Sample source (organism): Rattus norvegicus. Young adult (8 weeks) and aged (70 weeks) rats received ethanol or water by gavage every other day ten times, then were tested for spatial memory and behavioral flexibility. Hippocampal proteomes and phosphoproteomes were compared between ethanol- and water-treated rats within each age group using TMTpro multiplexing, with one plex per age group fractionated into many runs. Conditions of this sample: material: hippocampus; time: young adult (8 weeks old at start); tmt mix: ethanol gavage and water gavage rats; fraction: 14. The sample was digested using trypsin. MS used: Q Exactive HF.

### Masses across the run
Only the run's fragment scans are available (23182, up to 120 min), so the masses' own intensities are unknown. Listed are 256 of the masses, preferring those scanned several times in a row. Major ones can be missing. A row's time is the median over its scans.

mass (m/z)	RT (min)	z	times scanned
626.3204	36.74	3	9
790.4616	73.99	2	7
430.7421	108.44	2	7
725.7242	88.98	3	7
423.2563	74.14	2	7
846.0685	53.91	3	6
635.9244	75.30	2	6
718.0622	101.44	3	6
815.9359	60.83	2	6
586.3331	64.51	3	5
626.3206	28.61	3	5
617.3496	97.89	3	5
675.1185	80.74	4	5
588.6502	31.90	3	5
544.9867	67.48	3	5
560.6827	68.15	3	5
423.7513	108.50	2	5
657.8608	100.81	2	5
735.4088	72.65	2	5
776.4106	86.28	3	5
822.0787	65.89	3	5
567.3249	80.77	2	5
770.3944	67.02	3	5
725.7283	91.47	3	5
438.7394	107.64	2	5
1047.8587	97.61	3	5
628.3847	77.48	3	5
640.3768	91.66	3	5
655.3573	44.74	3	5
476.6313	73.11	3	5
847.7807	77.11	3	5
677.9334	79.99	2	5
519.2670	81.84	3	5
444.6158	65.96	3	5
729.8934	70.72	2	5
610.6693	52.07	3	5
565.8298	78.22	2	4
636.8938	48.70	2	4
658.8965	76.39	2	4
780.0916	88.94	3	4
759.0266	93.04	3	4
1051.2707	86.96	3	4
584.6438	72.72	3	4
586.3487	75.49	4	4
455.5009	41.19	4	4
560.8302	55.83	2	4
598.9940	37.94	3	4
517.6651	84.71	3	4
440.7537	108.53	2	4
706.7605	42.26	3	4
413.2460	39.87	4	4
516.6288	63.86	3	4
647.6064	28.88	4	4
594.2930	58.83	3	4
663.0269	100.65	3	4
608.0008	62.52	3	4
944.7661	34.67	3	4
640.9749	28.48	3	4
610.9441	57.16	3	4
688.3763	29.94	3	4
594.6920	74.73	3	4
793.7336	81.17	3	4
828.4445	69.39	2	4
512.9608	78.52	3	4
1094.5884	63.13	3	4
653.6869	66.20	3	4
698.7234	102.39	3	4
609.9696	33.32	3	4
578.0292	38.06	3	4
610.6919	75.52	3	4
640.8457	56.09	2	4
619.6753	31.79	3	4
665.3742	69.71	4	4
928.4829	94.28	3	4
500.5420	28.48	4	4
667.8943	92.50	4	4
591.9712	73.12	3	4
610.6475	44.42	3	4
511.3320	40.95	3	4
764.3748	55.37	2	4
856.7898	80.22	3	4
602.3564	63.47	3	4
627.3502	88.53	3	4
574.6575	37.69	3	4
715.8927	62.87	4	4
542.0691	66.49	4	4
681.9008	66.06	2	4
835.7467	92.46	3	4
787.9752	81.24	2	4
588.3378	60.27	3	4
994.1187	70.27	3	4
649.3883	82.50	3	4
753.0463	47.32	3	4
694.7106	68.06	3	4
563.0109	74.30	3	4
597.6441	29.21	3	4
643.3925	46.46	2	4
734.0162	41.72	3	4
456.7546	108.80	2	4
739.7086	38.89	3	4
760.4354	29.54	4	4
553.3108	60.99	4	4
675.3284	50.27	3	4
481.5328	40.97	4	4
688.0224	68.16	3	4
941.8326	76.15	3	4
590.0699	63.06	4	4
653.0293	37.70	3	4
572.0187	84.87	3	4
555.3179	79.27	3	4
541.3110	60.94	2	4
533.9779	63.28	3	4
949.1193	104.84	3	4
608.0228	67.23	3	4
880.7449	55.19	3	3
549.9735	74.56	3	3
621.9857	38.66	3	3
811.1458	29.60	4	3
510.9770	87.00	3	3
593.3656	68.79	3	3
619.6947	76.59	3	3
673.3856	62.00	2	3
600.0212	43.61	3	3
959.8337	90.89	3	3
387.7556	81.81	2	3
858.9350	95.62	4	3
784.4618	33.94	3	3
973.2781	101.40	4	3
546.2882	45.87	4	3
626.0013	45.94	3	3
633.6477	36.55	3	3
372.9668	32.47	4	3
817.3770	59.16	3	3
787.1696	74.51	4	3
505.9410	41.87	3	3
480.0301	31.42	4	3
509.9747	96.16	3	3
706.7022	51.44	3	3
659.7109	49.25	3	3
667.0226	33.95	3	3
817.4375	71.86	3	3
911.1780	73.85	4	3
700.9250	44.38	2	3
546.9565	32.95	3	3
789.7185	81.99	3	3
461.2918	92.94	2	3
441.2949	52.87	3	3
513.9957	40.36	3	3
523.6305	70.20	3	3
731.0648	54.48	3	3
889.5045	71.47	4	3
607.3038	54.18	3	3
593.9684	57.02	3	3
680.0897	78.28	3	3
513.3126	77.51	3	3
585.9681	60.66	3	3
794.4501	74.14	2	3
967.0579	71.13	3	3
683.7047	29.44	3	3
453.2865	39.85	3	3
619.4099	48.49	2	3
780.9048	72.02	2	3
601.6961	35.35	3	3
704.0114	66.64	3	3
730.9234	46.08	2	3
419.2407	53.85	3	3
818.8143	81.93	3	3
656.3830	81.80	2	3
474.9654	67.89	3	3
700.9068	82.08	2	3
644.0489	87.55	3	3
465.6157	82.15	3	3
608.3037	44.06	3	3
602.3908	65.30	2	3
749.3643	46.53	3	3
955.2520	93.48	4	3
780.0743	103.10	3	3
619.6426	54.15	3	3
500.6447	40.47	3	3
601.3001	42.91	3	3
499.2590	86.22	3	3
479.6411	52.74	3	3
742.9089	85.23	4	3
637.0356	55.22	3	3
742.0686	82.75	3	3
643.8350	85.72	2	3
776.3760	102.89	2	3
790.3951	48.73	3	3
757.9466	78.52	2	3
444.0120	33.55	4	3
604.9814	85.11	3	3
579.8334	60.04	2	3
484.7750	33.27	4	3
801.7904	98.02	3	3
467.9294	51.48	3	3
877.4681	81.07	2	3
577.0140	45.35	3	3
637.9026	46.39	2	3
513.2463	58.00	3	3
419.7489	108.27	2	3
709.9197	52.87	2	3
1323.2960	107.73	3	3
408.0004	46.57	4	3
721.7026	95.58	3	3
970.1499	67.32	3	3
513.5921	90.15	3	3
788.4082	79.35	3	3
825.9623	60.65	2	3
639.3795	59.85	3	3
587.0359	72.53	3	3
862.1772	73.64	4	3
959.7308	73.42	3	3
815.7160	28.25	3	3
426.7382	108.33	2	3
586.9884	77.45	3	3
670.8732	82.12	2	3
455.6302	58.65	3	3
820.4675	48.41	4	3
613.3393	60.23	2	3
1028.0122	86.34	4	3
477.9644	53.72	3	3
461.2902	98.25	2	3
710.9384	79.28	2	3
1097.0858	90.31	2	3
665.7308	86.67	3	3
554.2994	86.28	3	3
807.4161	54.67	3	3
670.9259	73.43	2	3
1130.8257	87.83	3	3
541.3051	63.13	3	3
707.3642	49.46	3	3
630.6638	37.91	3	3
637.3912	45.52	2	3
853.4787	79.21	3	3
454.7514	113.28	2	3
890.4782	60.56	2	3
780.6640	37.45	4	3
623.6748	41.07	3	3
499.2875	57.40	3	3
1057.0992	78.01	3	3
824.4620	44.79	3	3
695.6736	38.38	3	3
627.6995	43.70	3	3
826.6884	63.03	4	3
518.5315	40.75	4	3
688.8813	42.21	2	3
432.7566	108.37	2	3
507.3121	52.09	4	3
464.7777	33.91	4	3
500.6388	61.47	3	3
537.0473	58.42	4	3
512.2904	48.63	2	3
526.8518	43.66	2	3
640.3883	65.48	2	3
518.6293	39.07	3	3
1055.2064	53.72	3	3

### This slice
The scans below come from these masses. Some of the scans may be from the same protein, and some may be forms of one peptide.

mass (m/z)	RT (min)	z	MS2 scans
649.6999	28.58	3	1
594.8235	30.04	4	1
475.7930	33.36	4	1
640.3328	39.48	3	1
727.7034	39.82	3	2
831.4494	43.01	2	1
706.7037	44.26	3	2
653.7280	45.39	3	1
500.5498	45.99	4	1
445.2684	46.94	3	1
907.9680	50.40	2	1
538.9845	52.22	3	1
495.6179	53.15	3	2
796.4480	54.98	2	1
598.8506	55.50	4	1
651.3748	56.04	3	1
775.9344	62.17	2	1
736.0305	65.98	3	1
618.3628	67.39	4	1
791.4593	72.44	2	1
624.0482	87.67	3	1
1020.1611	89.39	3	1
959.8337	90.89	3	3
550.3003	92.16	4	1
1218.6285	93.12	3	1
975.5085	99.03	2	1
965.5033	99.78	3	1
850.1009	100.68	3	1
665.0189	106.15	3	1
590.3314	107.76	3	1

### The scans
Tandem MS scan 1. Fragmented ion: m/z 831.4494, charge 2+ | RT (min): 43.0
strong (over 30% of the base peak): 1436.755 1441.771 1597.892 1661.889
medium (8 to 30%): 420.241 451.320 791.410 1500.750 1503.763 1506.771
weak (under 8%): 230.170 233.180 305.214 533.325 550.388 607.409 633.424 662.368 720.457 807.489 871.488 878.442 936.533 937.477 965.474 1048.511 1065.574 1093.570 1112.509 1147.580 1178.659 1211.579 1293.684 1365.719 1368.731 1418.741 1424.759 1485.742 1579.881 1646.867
Best candidate: (tmtpro)-DIEESSM(ox)VK(tmtpro)
Posterior probability: 99%
Fragment ions: 305.214 is whole tag, 420.241 is b1, 451.320 is y1, 533.325 is b2, 550.388 is y2, 633.424 is y3-CH4SO, 662.368 is b3, 720.457 is y4-CH4SO, 791.410 is b4, 807.489 is y5-CH4SO, 871.488 is y5, 878.442 is b5, 936.533 is y6-CH4SO, 937.477 is a6, 965.474 is b6, 1048.511 is b7-CH4SO, 1065.574 is y7-CH4SO, 1112.509 is b7, 1147.580 is b8-CH4SO, 1178.659 is y8-CH4SO, 1211.579 is b8, 1661.889 is precursor

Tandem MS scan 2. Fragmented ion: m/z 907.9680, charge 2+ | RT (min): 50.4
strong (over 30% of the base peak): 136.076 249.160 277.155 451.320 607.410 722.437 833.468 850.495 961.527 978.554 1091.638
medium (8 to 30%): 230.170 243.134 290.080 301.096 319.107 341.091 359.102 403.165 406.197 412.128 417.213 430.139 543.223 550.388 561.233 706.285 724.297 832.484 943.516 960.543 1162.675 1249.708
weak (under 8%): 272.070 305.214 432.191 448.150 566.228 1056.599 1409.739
Best candidate: YLEC(cam)SALQQDGVK(tmtpro)
Posterior probability: 99%
Fragment ions: 136.076 is imm(Y), 243.134 is int. LE, 249.160 is a2, 272.070 is int. EC(cam)-H2O, 277.155 is b2, 290.080 is int. EC(cam), 301.096 is int. C(cam)SA-H2O, 305.214 is whole tag, 319.107 is int. C(cam)SA, 403.165 is int. LEC(cam), 406.197 is b3, 432.191 is int. C(cam)SAL, 448.150 is int. EC(cam)SA, 451.320 is y1, 550.388 is y2, 566.228 is b4, 607.410 is y3, 706.285 is b6-H2O, 722.437 is y4, 724.297 is b6, 832.484 is y5-H2O, 833.468 is y5-NH3, 850.495 is y5, 960.543 is y6-H2O, 961.527 is y6-NH3, 978.554 is y6, 1091.638 is y7, 1162.675 is y8, 1249.708 is y9, 1409.739 is y10

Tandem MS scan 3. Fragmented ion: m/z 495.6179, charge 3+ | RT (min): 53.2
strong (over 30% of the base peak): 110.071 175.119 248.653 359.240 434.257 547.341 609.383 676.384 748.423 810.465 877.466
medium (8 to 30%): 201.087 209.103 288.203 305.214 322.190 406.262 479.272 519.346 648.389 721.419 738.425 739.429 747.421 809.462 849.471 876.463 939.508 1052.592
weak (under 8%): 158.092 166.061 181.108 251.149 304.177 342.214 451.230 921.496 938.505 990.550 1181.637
Best candidate: (tmtpro)-EIEAEIHALR
Posterior probability: 99%
Fragment ions: 110.071 is imm(H), 158.092 is y1-NH3, 175.119 is y1, 181.108 is int. HA-CO, 201.087 is int. EA, 209.103 is int. HA, 248.653 is y4²⁺, 251.149 is int. IH, 288.203 is y2, 305.214 is whole tag, 322.190 is int. IHA, 342.214 is y3-NH3, 359.240 is y3, 406.262 is a1, 434.257 is b1, 451.230 is int. AEIH, 479.272 is y4-NH3, 519.346 is a2, 547.341 is b2, 609.383 is y5, 648.389 is a3, 676.384 is b3, 738.425 is y6, 747.421 is b4, 809.462 is y7, 876.463 is b5, 938.505 is y8

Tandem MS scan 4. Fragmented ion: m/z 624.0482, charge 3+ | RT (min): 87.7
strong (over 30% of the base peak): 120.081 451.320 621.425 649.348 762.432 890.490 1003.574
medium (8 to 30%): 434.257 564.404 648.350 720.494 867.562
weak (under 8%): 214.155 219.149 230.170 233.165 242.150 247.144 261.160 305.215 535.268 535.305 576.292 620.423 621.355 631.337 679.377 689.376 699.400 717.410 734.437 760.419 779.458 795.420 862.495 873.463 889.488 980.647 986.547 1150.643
Best candidate: (tmtpro)-ETNIQLFVGLK(tmtpro)
Posterior probability: 99%
Fragment ions: 120.081 is imm(F), 214.155 is int. IQ-CO, 219.149 is int. FV-CO, 233.165 is int. LF-CO, 242.150 is int. IQ, 247.144 is int. FV, 261.160 is int. LF, 305.215 is whole tag, 434.257 is b1, 451.320 is y1, 535.305 is b2, 564.404 is y2, 621.355 is a3, 621.425 is y3, 631.337 is b3-H2O, 649.348 is b3, 720.494 is y4, 734.437 is a4, 762.432 is b4, 862.495 is a5, 867.562 is y5, 873.463 is b5-NH3, 890.490 is b5, 980.647 is y6, 986.547 is b6-NH3, 1003.574 is b6, 1150.643 is b7

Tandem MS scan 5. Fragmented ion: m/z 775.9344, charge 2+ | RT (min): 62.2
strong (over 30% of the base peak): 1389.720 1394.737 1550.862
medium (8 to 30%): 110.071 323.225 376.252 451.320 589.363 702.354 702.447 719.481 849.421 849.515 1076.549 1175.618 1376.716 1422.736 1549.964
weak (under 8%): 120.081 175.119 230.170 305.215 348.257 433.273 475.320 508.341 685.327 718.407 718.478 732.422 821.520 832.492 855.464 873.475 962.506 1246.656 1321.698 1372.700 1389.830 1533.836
Best candidate: (tmtpro)-AVNLFPAGTNSR
Posterior probability: 99%
Fragment ions: 120.081 is imm(F), 175.119 is y1, 305.215 is whole tag, 348.257 is a1, 376.252 is b1, 475.320 is b2, 589.363 is b3, 685.327 is y7-NH3, 702.354 is y7, 702.447 is b4, 821.520 is a5, 832.492 is b5-NH3, 849.421 is y8, 849.515 is b5, 962.506 is y9, 1076.549 is y10, 1175.618 is y11, 1550.862 is precursor

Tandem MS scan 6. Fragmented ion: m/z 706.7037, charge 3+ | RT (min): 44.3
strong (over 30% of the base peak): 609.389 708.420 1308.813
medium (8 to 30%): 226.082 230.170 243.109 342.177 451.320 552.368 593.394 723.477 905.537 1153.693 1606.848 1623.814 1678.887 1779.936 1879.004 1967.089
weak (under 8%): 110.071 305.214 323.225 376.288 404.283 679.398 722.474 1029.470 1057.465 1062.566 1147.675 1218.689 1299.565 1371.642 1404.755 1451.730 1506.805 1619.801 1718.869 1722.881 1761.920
Best candidate: not identified

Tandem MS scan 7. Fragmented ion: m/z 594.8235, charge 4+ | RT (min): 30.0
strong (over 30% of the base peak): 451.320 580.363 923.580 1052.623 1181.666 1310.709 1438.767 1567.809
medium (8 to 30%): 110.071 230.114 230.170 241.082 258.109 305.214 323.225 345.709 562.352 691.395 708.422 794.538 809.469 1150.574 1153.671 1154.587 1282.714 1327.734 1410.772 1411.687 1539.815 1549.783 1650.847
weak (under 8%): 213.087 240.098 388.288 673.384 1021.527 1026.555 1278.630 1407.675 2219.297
Best candidate: (tmtpro)-GK(tmtpro)EEEEQETQEK(tmtpro)
Posterior probability: 99%
Fragment ions: 230.114 is int. TQ, 240.098 is int. EQ-H2O, 258.109 is int. EQ, 305.214 is whole tag, 345.709 is y3-H2O²⁺, 451.320 is y1, 562.352 is y2-H2O, 580.363 is y2, 691.395 is y3-NH3, 708.422 is y3, 794.538 is b2, 809.469 is y4, 923.580 is b3, 1052.623 is b4, 1153.671 is a5, 1181.666 is b5, 1282.714 is a6, 1310.709 is b6, 1410.772 is a7, 1438.767 is b7, 1539.815 is a8, 1567.809 is b8, 1650.847 is b9-H2O

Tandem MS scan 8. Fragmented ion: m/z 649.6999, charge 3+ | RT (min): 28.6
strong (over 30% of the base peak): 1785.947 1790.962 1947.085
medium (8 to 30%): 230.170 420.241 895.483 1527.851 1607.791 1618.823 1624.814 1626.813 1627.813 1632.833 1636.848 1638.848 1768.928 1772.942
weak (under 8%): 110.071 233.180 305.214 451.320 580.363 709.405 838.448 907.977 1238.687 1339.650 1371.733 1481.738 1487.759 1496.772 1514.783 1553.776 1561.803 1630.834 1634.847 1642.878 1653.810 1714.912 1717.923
Best candidate: (tmtpro)-DEQK(tmtpro)EEEK(tmtpro)
Posterior probability: 90%
Fragment ions: 305.214 is whole tag, 420.241 is b1, 451.320 is y1, 580.363 is y2, 709.405 is y3, 838.448 is y4, 1238.687 is b5, 1496.772 is b7, 1527.851 is y7, 1947.085 is precursor

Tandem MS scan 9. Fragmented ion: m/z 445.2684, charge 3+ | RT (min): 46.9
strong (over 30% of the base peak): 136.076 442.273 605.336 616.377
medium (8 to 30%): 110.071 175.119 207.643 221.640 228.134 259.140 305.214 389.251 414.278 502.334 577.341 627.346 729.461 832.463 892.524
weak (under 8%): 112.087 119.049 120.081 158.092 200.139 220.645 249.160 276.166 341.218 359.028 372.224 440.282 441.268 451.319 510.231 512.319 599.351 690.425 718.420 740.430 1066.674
Best candidate: (tmtpro)-HYINLITR
Posterior probability: 99%
Fragment ions: 110.071 is imm(H), 112.087 is imm(R-NH3), 136.076 is imm(Y), 158.092 is y1-NH3, 175.119 is y1, 200.139 is int. IN-CO, 221.640 is b1²⁺, 228.134 is int. IN, 259.140 is y2-NH3, 276.166 is y2, 305.214 is whole tag, 341.218 is int. INL, 372.224 is y3-NH3, 389.251 is y3, 414.278 is a1, 442.273 is b1, 502.334 is y4, 577.341 is a2, 599.351 is y5-NH3, 605.336 is b2, 616.377 is y5, 690.425 is a3, 718.420 is b3, 729.461 is y6, 832.463 is b4, 892.524 is y7

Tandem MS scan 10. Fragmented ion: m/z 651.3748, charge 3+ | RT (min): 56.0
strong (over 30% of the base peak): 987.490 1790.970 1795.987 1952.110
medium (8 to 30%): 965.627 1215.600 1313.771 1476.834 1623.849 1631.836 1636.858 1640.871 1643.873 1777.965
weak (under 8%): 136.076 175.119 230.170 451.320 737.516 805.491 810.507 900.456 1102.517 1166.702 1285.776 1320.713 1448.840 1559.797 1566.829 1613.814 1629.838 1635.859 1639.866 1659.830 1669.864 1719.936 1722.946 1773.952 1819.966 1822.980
Best candidate: (tmtpro)-K(tmtpro)LDSGGFYITSR
Posterior probability: 99%
Fragment ions: 136.076 is imm(Y), 175.119 is y1, 737.516 is b1, 900.456 is y8, 965.627 is b3, 987.490 is y9, 1102.517 is y10, 1166.702 is b6, 1215.600 is y11, 1285.776 is a7, 1313.771 is b7, 1448.840 is a8, 1476.834 is b8, 1952.110 is precursor

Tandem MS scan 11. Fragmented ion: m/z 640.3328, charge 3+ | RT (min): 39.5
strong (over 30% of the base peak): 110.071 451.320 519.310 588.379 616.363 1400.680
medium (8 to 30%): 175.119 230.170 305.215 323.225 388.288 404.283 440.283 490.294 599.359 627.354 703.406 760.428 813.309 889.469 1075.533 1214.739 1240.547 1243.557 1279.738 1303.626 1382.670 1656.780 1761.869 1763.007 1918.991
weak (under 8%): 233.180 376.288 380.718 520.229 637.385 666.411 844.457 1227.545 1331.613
Best candidate: (tmtpro)-VDPPMGEEGN(deam)HK(tmtpro)
Posterior probability: 99%
Fragment ions: 110.071 is imm(H), 305.215 is whole tag, 376.288 is a1, 380.718 is y4²⁺, 404.283 is b1, 451.320 is y1, 519.310 is b2, 588.379 is y2, 616.363 is b3, 703.406 is y3, 760.428 is y4, 844.457 is b5, 889.469 is y5, 1075.533 is y7, 1303.626 is y9, 1331.613 is b10, 1382.670 is y10-H2O, 1400.680 is y10, 1918.991 is precursor

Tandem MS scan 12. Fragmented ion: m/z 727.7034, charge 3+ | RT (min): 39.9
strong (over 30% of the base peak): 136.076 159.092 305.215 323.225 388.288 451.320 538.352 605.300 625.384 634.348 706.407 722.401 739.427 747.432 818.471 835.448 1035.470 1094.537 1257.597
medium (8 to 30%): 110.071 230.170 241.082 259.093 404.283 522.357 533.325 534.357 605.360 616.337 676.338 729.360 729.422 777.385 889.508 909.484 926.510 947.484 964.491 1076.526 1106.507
Best candidate: TK(tmtpro)GDEEEYWNSSK(tmtpro)
Posterior probability: 99%
Fragment ions: 136.076 is imm(Y), 159.092 is imm(W), 241.082 is int. EE-H2O, 259.093 is int. EE, 305.215 is whole tag, 451.320 is y1, 534.357 is b2, 538.352 is y2, 605.360 is int. K(tmtpro)GD, 625.384 is y3, 706.407 is b4, 722.401 is y4-NH3, 739.427 is y4, 835.448 is b5, 964.491 is b6

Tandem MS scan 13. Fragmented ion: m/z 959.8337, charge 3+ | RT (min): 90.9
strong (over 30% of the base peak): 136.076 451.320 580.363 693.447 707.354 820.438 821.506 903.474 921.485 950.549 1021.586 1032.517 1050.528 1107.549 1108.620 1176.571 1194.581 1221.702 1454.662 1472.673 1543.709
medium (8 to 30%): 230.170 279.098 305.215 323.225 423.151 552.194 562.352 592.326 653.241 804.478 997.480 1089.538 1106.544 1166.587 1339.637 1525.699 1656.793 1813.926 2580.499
Best candidate: (tmtpro)-SAEDLTEGSYDAILSAEQLEK(tmtpro)
Posterior probability: 99%
Fragment ions: 136.076 is imm(Y), 279.098 is int. YD, 305.215 is whole tag, 423.151 is int. GSYD, 451.320 is y1, 562.352 is y2-H2O, 580.363 is y2, 592.326 is b3, 693.447 is y3, 707.354 is b4, 804.478 is y4-NH3, 820.438 is b5, 821.506 is y4, 903.474 is b6-H2O, 921.485 is b6, 950.549 is y5, 1021.586 is y6, 1032.517 is b7-H2O, 1050.528 is b7, 1089.538 is b8-H2O, 1107.549 is b8, 1108.620 is y7, 1166.587 is a9, 1176.571 is b9-H2O, 1194.581 is b9, 1221.702 is y8, 1339.637 is b10-H2O, 1454.662 is b11-H2O, 1472.673 is b11, 1525.699 is b12-H2O, 1543.709 is b12, 1656.793 is b13

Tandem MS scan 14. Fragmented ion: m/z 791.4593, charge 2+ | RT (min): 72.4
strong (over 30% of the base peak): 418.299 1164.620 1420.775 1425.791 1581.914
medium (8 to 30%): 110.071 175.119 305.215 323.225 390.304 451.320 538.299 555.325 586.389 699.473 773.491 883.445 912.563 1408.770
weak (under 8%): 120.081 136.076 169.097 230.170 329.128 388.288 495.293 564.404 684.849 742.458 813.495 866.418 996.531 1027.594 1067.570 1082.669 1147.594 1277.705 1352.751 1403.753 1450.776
Best candidate: (tmtpro)-LPALPC(cam)APPSVR
Posterior probability: 99%
Fragment ions: 169.097 is int. PA, 175.119 is y1, 305.215 is whole tag, 329.128 is int. PC(cam)A, 390.304 is a1, 418.299 is b1, 538.299 is y5-NH3, 555.325 is y5, 586.389 is b3, 699.473 is b4, 866.418 is y8-NH3, 883.445 is y8, 996.531 is y9, 1027.594 is b7, 1067.570 is y10, 1147.594 is y11-NH3, 1164.620 is y11, 1581.914 is precursor

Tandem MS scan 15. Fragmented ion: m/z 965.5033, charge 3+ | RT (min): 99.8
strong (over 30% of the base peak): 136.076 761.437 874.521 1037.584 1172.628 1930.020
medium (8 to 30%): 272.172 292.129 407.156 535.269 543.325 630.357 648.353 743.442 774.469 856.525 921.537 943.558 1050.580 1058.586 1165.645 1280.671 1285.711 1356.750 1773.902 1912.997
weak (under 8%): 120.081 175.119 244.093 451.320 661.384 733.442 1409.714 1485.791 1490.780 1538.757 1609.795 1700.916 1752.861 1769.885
Best candidate: (tmtpro)-DDLLLYQDEEALNDSIISGTLPR
Posterior probability: 99%
Fragment ions: 136.076 is imm(Y), 175.119 is y1, 244.093 is int. QD, 272.172 is y2, 292.129 is int. YQ, 407.156 is int. YQD, 535.269 is b2, 543.325 is y5, 630.357 is y6, 648.353 is b3, 733.442 is a4, 743.442 is y7, 761.437 is b4, 856.525 is y8, 874.521 is b5, 943.558 is y9, 1037.584 is b6, 1058.586 is y10, 1165.645 is b7, 1172.628 is y11, 1280.671 is b8, 1285.711 is y12, 1356.750 is y13, 1409.714 is b9, 1485.791 is y14, 1538.757 is b10, 1609.795 is b11

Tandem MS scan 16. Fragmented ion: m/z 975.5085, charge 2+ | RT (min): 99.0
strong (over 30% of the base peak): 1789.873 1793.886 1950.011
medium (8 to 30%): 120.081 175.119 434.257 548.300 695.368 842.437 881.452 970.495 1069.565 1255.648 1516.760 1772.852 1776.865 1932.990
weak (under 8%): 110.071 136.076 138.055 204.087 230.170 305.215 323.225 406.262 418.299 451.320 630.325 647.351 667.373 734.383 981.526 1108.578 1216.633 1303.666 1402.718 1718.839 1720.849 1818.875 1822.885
Best candidate: (tmtpro)-ENFFQVFSPVFER
Posterior probability: 99%
Fragment ions: 120.081 is imm(F), 175.119 is y1, 305.215 is whole tag, 406.262 is a1, 434.257 is b1, 548.300 is b2, 630.325 is y5-NH3, 647.351 is y5, 667.373 is a3, 695.368 is b3, 734.383 is y6, 842.437 is b4, 881.452 is y7, 970.495 is b5, 1069.565 is b6, 1108.578 is y9, 1216.633 is b7, 1255.648 is y10, 1303.666 is b8, 1402.718 is y11, 1516.760 is y12, 1950.011 is precursor

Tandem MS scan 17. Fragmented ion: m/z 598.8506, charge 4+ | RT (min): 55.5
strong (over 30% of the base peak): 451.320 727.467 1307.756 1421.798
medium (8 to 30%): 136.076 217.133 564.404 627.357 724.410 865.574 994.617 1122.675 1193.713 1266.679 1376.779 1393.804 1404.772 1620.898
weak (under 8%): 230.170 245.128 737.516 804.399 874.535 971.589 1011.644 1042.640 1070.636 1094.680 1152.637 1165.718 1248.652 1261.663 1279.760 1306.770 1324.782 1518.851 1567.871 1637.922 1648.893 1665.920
Best candidate: (tmtpro)-K(tmtpro)QEQANNPFYIK(tmtpro)
Posterior probability: 99%
Fragment ions: 136.076 is imm(Y), 217.133 is int. PF-CO, 245.128 is int. PF, 451.320 is y1, 564.404 is y2, 727.467 is y3, 737.516 is b1, 865.574 is b2, 874.535 is y4, 971.589 is y5, 994.617 is b3, 1094.680 is a4, 1122.675 is b4, 1165.718 is a5, 1193.713 is b5, 1279.760 is a6, 1307.756 is b6, 1393.804 is a7, 1404.772 is b7-NH3, 1421.798 is b7, 1518.851 is b8, 1637.922 is a9, 1648.893 is b9-NH3, 1665.920 is b9

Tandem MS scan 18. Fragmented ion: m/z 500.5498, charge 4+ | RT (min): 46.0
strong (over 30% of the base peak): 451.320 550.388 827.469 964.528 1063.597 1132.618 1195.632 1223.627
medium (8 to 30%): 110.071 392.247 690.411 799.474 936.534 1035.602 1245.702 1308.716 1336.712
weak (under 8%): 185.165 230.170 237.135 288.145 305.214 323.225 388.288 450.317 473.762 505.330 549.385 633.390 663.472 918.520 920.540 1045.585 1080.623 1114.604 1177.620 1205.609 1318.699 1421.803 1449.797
Best candidate: (tmtpro)-SIQGHHVC(cam)LLVK(tmtpro)
Posterior probability: 99%
Fragment ions: 110.071 is imm(H), 237.135 is int. HV, 305.214 is whole tag, 392.247 is b1, 451.320 is y1, 473.762 is b6-H2O²⁺, 505.330 is b2, 550.388 is y2, 633.390 is b3, 663.472 is y3, 690.411 is b4, 799.474 is a5, 827.469 is b5, 936.534 is a6, 964.528 is b6, 1035.602 is a7, 1045.585 is b7-H2O, 1063.597 is b7, 1195.632 is a8, 1205.609 is b8-H2O, 1223.627 is b8, 1308.716 is a9, 1318.699 is b9-H2O, 1336.712 is b9, 1421.803 is a10, 1449.797 is b10

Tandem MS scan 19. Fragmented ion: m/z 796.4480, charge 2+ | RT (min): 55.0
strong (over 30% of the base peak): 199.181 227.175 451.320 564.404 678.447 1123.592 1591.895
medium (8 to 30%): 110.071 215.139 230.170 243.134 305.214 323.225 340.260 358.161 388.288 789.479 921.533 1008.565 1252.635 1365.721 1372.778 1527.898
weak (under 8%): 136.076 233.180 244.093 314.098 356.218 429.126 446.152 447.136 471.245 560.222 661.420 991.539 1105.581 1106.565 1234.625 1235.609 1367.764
Best candidate: ILIEDSDQNLK(tmtpro)
Posterior probability: 99%
Fragment ions: 199.181 is a2, 215.139 is int. IE-CO, 227.175 is b2, 243.134 is int. IE, 244.093 is int. DQ, 305.214 is whole tag, 340.260 is b3, 356.218 is int. LIE, 358.161 is int. IED, 446.152 is int. DSDQ, 447.136 is int. EDSD, 451.320 is y1, 471.245 is int. LIED, 564.404 is y2, 661.420 is y3-NH3, 678.447 is y3, 789.479 is y4-NH3, 921.533 is y5, 991.539 is y6-NH3, 1008.565 is y6, 1105.581 is y7-H2O, 1106.565 is y7-NH3, 1123.592 is y7, 1234.625 is y8-H2O, 1235.609 is y8-NH3, 1252.635 is y8, 1365.721 is y9, 1591.895 is precursor

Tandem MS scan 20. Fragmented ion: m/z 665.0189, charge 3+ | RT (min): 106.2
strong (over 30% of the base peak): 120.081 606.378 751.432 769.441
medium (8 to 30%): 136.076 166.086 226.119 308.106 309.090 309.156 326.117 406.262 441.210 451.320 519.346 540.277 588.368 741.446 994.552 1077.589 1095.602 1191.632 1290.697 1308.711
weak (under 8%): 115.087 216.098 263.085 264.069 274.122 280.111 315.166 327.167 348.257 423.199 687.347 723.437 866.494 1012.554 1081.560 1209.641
Best candidate: (tmtpro)-TLSYPQTNVFVIC(cam)F
Posterior probability: 99%
Fragment ions: 120.081 is imm(F), 136.076 is imm(Y), 166.086 is y1, 216.098 is int. TN, 226.119 is int. PQ, 274.122 is int. IC(cam), 308.106 is y2-H2O, 309.156 is int. PQT-H2O, 315.166 is int. TNV, 326.117 is y2, 327.167 is int. PQT, 406.262 is b1, 441.210 is int. PQTN, 519.346 is b2, 540.277 is int. PQTNV, 588.368 is b3-H2O, 606.378 is b3, 687.347 is int. PQTNVF, 741.446 is a4, 751.432 is b4-H2O, 769.441 is b4, 866.494 is b5, 994.552 is b6, 1077.589 is b7-H2O, 1095.602 is b7, 1191.632 is b8-H2O, 1209.641 is b8, 1290.697 is b9-H2O, 1308.711 is b9

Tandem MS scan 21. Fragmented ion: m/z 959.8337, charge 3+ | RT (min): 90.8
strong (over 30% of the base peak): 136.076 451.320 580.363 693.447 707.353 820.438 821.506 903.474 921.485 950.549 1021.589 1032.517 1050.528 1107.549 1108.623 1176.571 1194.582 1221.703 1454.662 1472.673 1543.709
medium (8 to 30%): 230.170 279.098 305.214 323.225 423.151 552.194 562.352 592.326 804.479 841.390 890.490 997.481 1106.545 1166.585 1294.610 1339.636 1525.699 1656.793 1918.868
Same precursor as scan 13 and at about the same time. The peaks in common include that scan's y1, y2, y3, y4, y5, y6, y7 and y8.
Best candidate: (tmtpro)-SAEDLTEGSYDAILSAEQLEK(tmtpro)
Posterior probability: 99%
Fragment ions: 136.076 is imm(Y), 279.098 is int. YD, 305.214 is whole tag, 423.151 is int. GSYD, 451.320 is y1, 562.352 is y2-H2O, 580.363 is y2, 592.326 is b3, 693.447 is y3, 707.353 is b4, 804.479 is y4-NH3, 820.438 is b5, 821.506 is y4, 903.474 is b6-H2O, 921.485 is b6, 950.549 is y5, 1021.589 is y6, 1032.517 is b7-H2O, 1050.528 is b7, 1107.549 is b8, 1108.623 is y7, 1166.585 is a9, 1176.571 is b9-H2O, 1194.582 is b9, 1221.703 is y8, 1339.636 is b10-H2O, 1454.662 is b11-H2O, 1472.673 is b11, 1525.699 is b12-H2O, 1543.709 is b12, 1656.793 is b13

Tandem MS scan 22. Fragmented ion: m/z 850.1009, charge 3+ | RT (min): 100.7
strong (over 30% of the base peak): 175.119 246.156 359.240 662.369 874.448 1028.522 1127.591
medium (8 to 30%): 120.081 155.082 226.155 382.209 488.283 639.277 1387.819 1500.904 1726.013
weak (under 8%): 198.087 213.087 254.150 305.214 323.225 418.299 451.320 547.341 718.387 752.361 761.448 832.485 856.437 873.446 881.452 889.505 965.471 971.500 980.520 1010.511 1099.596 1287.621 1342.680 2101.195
Best candidate: (tmtpro)-LEDPDPGVQSAAVNVIC(triox)ELAR
Posterior probability: 90%
Fragment ions: 155.082 is int. PG, 175.119 is y1, 213.087 is int. DP, 246.156 is y2, 254.150 is int. PGV, 305.214 is whole tag, 359.240 is y3, 382.209 is int. PGVQ, 418.299 is b1, 488.283 is y4, 547.341 is b2, 639.277 is y5, 662.369 is b3, 752.361 is y6, 856.437 is b5-H2O, 874.448 is b5, 965.471 is y8, 971.500 is b6, 1010.511 is b7-H2O, 1028.522 is b7, 1099.596 is a8, 1127.591 is b8, 1342.680 is b10

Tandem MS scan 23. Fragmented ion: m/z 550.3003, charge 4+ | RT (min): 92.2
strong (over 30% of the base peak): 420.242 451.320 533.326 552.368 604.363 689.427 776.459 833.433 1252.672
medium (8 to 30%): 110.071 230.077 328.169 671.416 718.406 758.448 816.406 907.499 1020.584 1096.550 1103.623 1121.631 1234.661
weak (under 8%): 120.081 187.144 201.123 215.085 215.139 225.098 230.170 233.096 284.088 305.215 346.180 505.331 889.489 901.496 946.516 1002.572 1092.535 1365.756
Best candidate: (tmtpro)-DLANDIMTLMSHTK(tmtpro)
Posterior probability: 99%
Fragment ions: 110.071 is imm(H), 187.144 is int. TL-CO, 215.085 is int. MT-H2O, 215.139 is int. TL, 225.098 is int. SH, 230.077 is int. ND, 233.096 is int. MT, 305.215 is whole tag, 328.169 is int. IMT-H2O, 346.180 is int. IMT, 420.242 is b1, 451.320 is y1, 505.331 is a2, 533.326 is b2, 552.368 is y2, 604.363 is b3, 671.416 is y3-H2O, 689.427 is y3, 718.406 is b4, 758.448 is y4-H2O, 776.459 is y4, 816.406 is b5-NH3, 833.433 is b5, 889.489 is y5-H2O, 907.499 is y5, 946.516 is b6, 1002.572 is y6-H2O, 1020.584 is y6, 1103.623 is y7-H2O, 1121.631 is y7, 1234.661 is y8-H2O, 1252.672 is y8, 1365.756 is y9

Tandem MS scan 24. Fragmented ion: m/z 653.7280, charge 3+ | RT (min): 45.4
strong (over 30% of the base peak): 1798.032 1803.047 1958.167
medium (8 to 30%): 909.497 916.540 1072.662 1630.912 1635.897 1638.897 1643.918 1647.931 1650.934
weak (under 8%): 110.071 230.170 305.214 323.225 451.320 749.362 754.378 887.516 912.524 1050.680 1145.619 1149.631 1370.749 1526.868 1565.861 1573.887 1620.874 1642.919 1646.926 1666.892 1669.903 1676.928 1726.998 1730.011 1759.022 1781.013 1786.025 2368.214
Best candidate: (tmtpro)-K(tmtpro)VVDYTTAK(tmtpro) and a sodium ion in place of a proton (+21.982 Da), position not fixed by the fragments
Posterior probability: 30%
Fragment ions: 305.214 is whole tag, 451.320 is y1, 887.516 is y5, 1072.662 is b4

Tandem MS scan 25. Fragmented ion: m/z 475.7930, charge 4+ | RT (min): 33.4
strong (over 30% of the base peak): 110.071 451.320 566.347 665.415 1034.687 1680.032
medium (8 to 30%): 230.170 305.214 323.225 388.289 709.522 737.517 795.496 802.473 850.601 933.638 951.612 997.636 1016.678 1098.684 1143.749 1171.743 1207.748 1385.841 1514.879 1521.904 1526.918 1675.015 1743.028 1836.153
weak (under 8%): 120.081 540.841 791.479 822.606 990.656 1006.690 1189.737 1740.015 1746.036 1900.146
Best candidate: (tmtpro)-K(tmtpro)LM(ox)THVDK(tmtpro)
Posterior probability: 99%
Fragment ions: 110.071 is imm(H), 305.214 is whole tag, 451.320 is y1, 540.841 is b4-H2O²⁺, 566.347 is y2, 665.415 is y3, 709.522 is a1, 737.517 is b1, 802.473 is y4, 822.606 is a2, 850.601 is b2, 933.638 is b3-CH4SO, 997.636 is b3, 1034.687 is b4-CH4SO, 1098.684 is b4, 1171.743 is b5-CH4SO, 1385.841 is b7-CH4SO, 1900.146 is precursor

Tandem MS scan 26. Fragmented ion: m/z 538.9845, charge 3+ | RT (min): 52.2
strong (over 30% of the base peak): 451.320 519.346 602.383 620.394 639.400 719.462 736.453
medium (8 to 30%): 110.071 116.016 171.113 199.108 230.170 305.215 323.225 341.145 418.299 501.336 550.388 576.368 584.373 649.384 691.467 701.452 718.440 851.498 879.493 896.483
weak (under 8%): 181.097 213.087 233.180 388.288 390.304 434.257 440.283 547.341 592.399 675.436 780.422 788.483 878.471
Best candidate: (tmtpro)-LTTVC(cam)PTSK(tmtpro)
Posterior probability: 99%
Fragment ions: 171.113 is int. PT-CO, 181.097 is int. PT-H2O, 199.108 is int. PT, 305.215 is whole tag, 390.304 is a1, 418.299 is b1, 451.320 is y1, 501.336 is b2-H2O, 519.346 is b2, 592.399 is a3, 602.383 is b3-H2O, 620.394 is b3, 639.400 is y3, 691.467 is a4, 701.452 is b4-H2O, 718.440 is y4-H2O, 719.462 is b4, 736.453 is y4, 851.498 is a5, 878.471 is y5-H2O, 879.493 is b5, 896.483 is y5

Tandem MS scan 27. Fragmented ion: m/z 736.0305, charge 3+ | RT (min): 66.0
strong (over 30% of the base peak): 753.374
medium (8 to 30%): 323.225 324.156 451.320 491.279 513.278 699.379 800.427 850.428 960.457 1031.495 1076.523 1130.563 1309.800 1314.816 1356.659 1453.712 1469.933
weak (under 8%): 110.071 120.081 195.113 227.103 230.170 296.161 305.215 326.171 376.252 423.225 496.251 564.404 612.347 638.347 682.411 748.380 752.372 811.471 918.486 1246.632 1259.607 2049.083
Best candidate: (tmtpro)-ADFDPPEVAC(cam)TSVPSGPR
Posterior probability: 99%
Fragment ions: 120.081 is imm(F), 195.113 is int. PP, 227.103 is int. PE, 305.215 is whole tag, 324.156 is int. PPE, 326.171 is int. PEV, 376.252 is b1, 423.225 is int. PPEV, 491.279 is b2, 496.251 is y5-NH3, 513.278 is y5, 612.347 is y6, 638.347 is b3, 699.379 is y7, 753.374 is b4, 800.427 is y8, 850.428 is b5, 960.457 is y9, 1031.495 is y10, 1076.523 is b7, 1130.563 is y11, 1246.632 is b9, 1259.607 is y12, 1356.659 is y13, 1453.712 is y14

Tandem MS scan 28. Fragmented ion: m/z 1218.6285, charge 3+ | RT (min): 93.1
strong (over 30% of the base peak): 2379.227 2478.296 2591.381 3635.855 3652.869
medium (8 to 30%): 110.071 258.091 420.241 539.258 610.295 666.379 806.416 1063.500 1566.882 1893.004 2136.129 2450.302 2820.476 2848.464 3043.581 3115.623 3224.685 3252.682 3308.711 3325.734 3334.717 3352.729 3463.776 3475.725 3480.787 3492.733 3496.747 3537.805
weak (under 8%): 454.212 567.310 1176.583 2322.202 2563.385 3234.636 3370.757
Best candidate: (tmtpro)-DFVGTTVSSVLRPGGDVSGWGVLPC(cam)PVAHTQGP
Posterior probability: 90%
Fragment ions: 110.071 is imm(H), 258.091 is int. PC(cam), 420.241 is b1, 454.212 is int. PC(cam)PV, 539.258 is y5, 567.310 is b2, 610.295 is y6, 666.379 is b3, 806.416 is y8, 1063.500 is y10, 1176.583 is y11, 1566.882 is b12, 1893.004 is b16, 2136.129 is b19, 2322.202 is b20, 2379.227 is b21, 2450.302 is a22, 2478.296 is b22, 2563.385 is a23, 2591.381 is b23, 2820.476 is a25, 2848.464 is b25, 3115.623 is b28, 3224.685 is a29, 3234.636 is y32, 3252.682 is b29, 3463.776 is b31-H2O

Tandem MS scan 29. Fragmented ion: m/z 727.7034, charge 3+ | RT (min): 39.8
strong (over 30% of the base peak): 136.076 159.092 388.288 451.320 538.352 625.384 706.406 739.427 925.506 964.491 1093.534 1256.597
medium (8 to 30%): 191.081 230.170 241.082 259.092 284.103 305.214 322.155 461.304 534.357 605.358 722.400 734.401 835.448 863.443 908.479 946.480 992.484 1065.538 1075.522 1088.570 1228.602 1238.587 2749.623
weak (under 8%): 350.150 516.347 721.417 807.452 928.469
Same precursor as scan 12 and at about the same time. The peaks in common include scan 12's b2, b4, b5, b6, y1, y2, y3 and y4.
Best candidate: TK(tmtpro)GDEEEYWNSSK(tmtpro)
Posterior probability: 99%
Fragment ions: 136.076 is imm(Y), 159.092 is imm(W), 241.082 is int. EE-H2O, 259.092 is int. EE, 305.214 is whole tag, 322.155 is int. YW-CO, 350.150 is int. YW, 451.320 is y1, 516.347 is b2-H2O, 534.357 is b2, 538.352 is y2, 605.358 is int. K(tmtpro)GD, 625.384 is y3, 706.406 is b4, 721.417 is y4-H2O, 722.400 is y4-NH3, 734.401 is int. K(tmtpro)GDE, 739.427 is y4, 807.452 is a5, 835.448 is b5, 908.479 is y5-NH3, 925.506 is y5, 946.480 is b6-H2O, 964.491 is b6, 1065.538 is a7, 1075.522 is b7-H2O, 1088.570 is y6, 1093.534 is b7, 1228.602 is a8, 1238.587 is b8-H2O, 1256.597 is b8

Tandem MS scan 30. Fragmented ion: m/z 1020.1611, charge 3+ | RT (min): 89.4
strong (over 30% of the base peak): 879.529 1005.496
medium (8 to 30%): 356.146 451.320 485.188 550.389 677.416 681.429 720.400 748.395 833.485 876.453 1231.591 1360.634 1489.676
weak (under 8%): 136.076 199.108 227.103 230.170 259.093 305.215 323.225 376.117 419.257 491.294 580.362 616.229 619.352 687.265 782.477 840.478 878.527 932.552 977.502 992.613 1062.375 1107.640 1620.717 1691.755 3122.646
Best candidate: (tmtpro)-WQEQEPEEEMAMEDIPTMVK(tmtpro)
Posterior probability: 99%
Fragment ions: 199.108 is int. PT, 227.103 is int. EP, 259.093 is int. EE, 305.215 is whole tag, 356.146 is int. EPE, 376.117 is int. MED, 451.320 is y1, 485.188 is int. EPEE, 491.294 is b1, 550.389 is y2, 616.229 is int. PEEEM, 619.352 is b2, 681.429 is y3, 687.265 is int. PEEEMA, 720.400 is a3, 748.395 is b3, 782.477 is y4, 876.453 is b4, 879.529 is y5, 977.502 is a5, 992.613 is y6, 1005.496 is b5, 1107.640 is y7, 1231.591 is b7, 1360.634 is b8, 1489.676 is b9, 1620.717 is b10, 1691.755 is b11

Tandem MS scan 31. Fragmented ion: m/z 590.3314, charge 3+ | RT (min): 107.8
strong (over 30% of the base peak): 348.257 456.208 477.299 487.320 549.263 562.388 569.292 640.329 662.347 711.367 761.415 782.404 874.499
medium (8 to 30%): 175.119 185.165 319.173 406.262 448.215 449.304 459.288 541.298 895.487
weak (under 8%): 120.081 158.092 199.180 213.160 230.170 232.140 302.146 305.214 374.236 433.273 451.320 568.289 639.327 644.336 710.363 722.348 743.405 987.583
Best candidate: (tmtpro)-C(triox)LAAALIVLTESGR
Posterior probability: 90%
Fragment ions: 158.092 is y1-NH3, 175.119 is y1, 185.165 is int. IV-CO, 213.160 is int. IV, 232.140 is y2, 302.146 is y3-NH3, 305.214 is whole tag, 319.173 is y3, 448.215 is y4, 456.208 is b1, 541.298 is a2, 549.263 is y5, 569.292 is b2, 640.329 is b3, 644.336 is y6-H2O, 662.347 is y6, 711.367 is b4, 743.405 is y7-H2O, 761.415 is y7, 782.404 is b5, 874.499 is y8, 895.487 is b6, 987.583 is y9

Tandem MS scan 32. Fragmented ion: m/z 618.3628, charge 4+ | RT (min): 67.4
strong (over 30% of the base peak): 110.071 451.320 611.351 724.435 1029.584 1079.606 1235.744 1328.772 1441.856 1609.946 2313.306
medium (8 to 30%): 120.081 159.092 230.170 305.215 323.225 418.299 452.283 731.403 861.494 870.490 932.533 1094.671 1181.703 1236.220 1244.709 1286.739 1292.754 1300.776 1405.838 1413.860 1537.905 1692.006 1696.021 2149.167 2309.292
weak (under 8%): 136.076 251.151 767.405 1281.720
Best candidate: (tmtpro)-EK(tmtpro)LDSFLPAHLC(cam)K(tmtpro)
Posterior probability: 99%
Fragment ions: 110.071 is imm(H), 120.081 is imm(F), 251.151 is int. HL, 305.215 is whole tag, 451.320 is y1, 611.351 is y2, 724.435 is y3, 861.494 is y4, 932.533 is y5, 1029.584 is y6, 1094.671 is b4, 1181.703 is b5, 1300.776 is a6, 1328.772 is b6, 1413.860 is a7, 1441.856 is b7, 1609.946 is b9

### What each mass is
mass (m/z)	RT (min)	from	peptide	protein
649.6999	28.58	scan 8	(tmtpro)-DEQK(tmtpro)EEEK(tmtpro)	Nefm
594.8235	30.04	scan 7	(tmtpro)-GK(tmtpro)EEEEQETQEK(tmtpro)	Nefm
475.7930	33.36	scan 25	(tmtpro)-K(tmtpro)LM(ox)THVDK(tmtpro)	Ap3d1
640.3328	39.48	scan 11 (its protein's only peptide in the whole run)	(tmtpro)-VDPPMGEEGN(deam)HK(tmtpro)	Larp1 (rests on one peptide)
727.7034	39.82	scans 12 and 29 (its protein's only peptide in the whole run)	TK(tmtpro)GDEEEYWNSSK(tmtpro)	Vipas39 (rests on one peptide)
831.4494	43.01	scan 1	(tmtpro)-DIEESSM(ox)VK(tmtpro)	Nefm
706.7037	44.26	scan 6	unknown	-
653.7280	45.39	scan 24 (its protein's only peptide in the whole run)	(tmtpro)-K(tmtpro)VVDYTTAK(tmtpro) plus a sodium ion in place of a proton (+21.982 Da), site not determined (only a guess)	Rab1A, if the peptide is right (rests on one peptide)
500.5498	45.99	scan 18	(tmtpro)-SIQGHHVC(cam)LLVK(tmtpro)	Ap3d1
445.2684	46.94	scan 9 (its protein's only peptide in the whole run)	(tmtpro)-HYINLITR	Npy (rests on one peptide)
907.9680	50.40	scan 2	YLEC(cam)SALQQDGVK(tmtpro)	Rhog
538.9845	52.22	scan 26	(tmtpro)-LTTVC(cam)PTSK(tmtpro)	Src
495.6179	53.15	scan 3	(tmtpro)-EIEAEIHALR	Nefm
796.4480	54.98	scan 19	ILIEDSDQNLK(tmtpro)	Ap3d1
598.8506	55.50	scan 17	(tmtpro)-K(tmtpro)QEQANNPFYIK(tmtpro)	Ap3d1
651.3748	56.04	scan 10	(tmtpro)-K(tmtpro)LDSGGFYITSR	Src
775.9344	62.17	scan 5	(tmtpro)-AVNLFPAGTNSR	Dnajc2
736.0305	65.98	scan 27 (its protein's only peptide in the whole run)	(tmtpro)-ADFDPPEVAC(cam)TSVPSGPR	Ephb1 (rests on one peptide)
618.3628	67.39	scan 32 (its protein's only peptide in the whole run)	(tmtpro)-EK(tmtpro)LDSFLPAHLC(cam)K(tmtpro)	Frmd8 (rests on one peptide)
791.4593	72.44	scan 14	(tmtpro)-LPALPC(cam)APPSVR	Islr2
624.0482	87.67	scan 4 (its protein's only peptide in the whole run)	(tmtpro)-ETNIQLFVGLK(tmtpro)	Eefsec (rests on one peptide)
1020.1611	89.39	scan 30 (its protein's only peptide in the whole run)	(tmtpro)-WQEQEPEEEMAMEDIPTMVK(tmtpro)	Slc14a1 (rests on one peptide)
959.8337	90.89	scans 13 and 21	(tmtpro)-SAEDLTEGSYDAILSAEQLEK(tmtpro)	Armc10
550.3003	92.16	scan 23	(tmtpro)-DLANDIMTLMSHTK(tmtpro)	Ap3d1
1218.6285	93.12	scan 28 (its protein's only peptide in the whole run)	(tmtpro)-DFVGTTVSSVLRPGGDVSGWGVLPC(cam)PVAHTQGP	Lhfpl4 (rests on one peptide)
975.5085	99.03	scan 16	(tmtpro)-ENFFQVFSPVFER	Dnajc2
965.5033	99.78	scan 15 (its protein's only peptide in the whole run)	(tmtpro)-DDLLLYQDEEALNDSIISGTLPR	Phactr3 (rests on one peptide)
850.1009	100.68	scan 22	(tmtpro)-LEDPDPGVQSAAVNVIC(triox)ELAR	Ap3d1
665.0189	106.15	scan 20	(tmtpro)-TLSYPQTNVFVIC(cam)F	Rhog
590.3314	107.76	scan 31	(tmtpro)-C(triox)LAAALIVLTESGR	Pkm

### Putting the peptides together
- Scans 1, 3, 7 and 8: 4 peptides of Neurofilament medium polypeptide (Nefm, P12839). These scans cover residues 127-136, 208-216, 625-632 and 738-749 of its 846 residues.
- Scans 2 and 20: 2 peptides of Rho-related GTP-binding protein RhoG (Rhog, Q32PX6). These scans cover residues 69-82 and 154-166 of its 191 residues.
- Scans 5 and 16: 2 peptides of DnaJ homolog subfamily C member 2 (Dnajc2, Q7TQ20). These scans cover residues 176-188 and 465-476 of its 621 residues.
- Scans 10 and 26: 2 peptides of Proto-oncogene tyrosine-protein kinase Src (Src, Q9WUD9). These scans cover residues 209-220 and 244-252 of its 536 residues.
- Scans 17, 18, 19, 22, 23 and 25: 6 peptides of AP-3 complex subunit delta-1 (Ap3d1, F7F0K5). These scans cover residues 146-159, 192-212, 310-320, 379-386, 673-684 and 1161-1172 of its 1204 residues.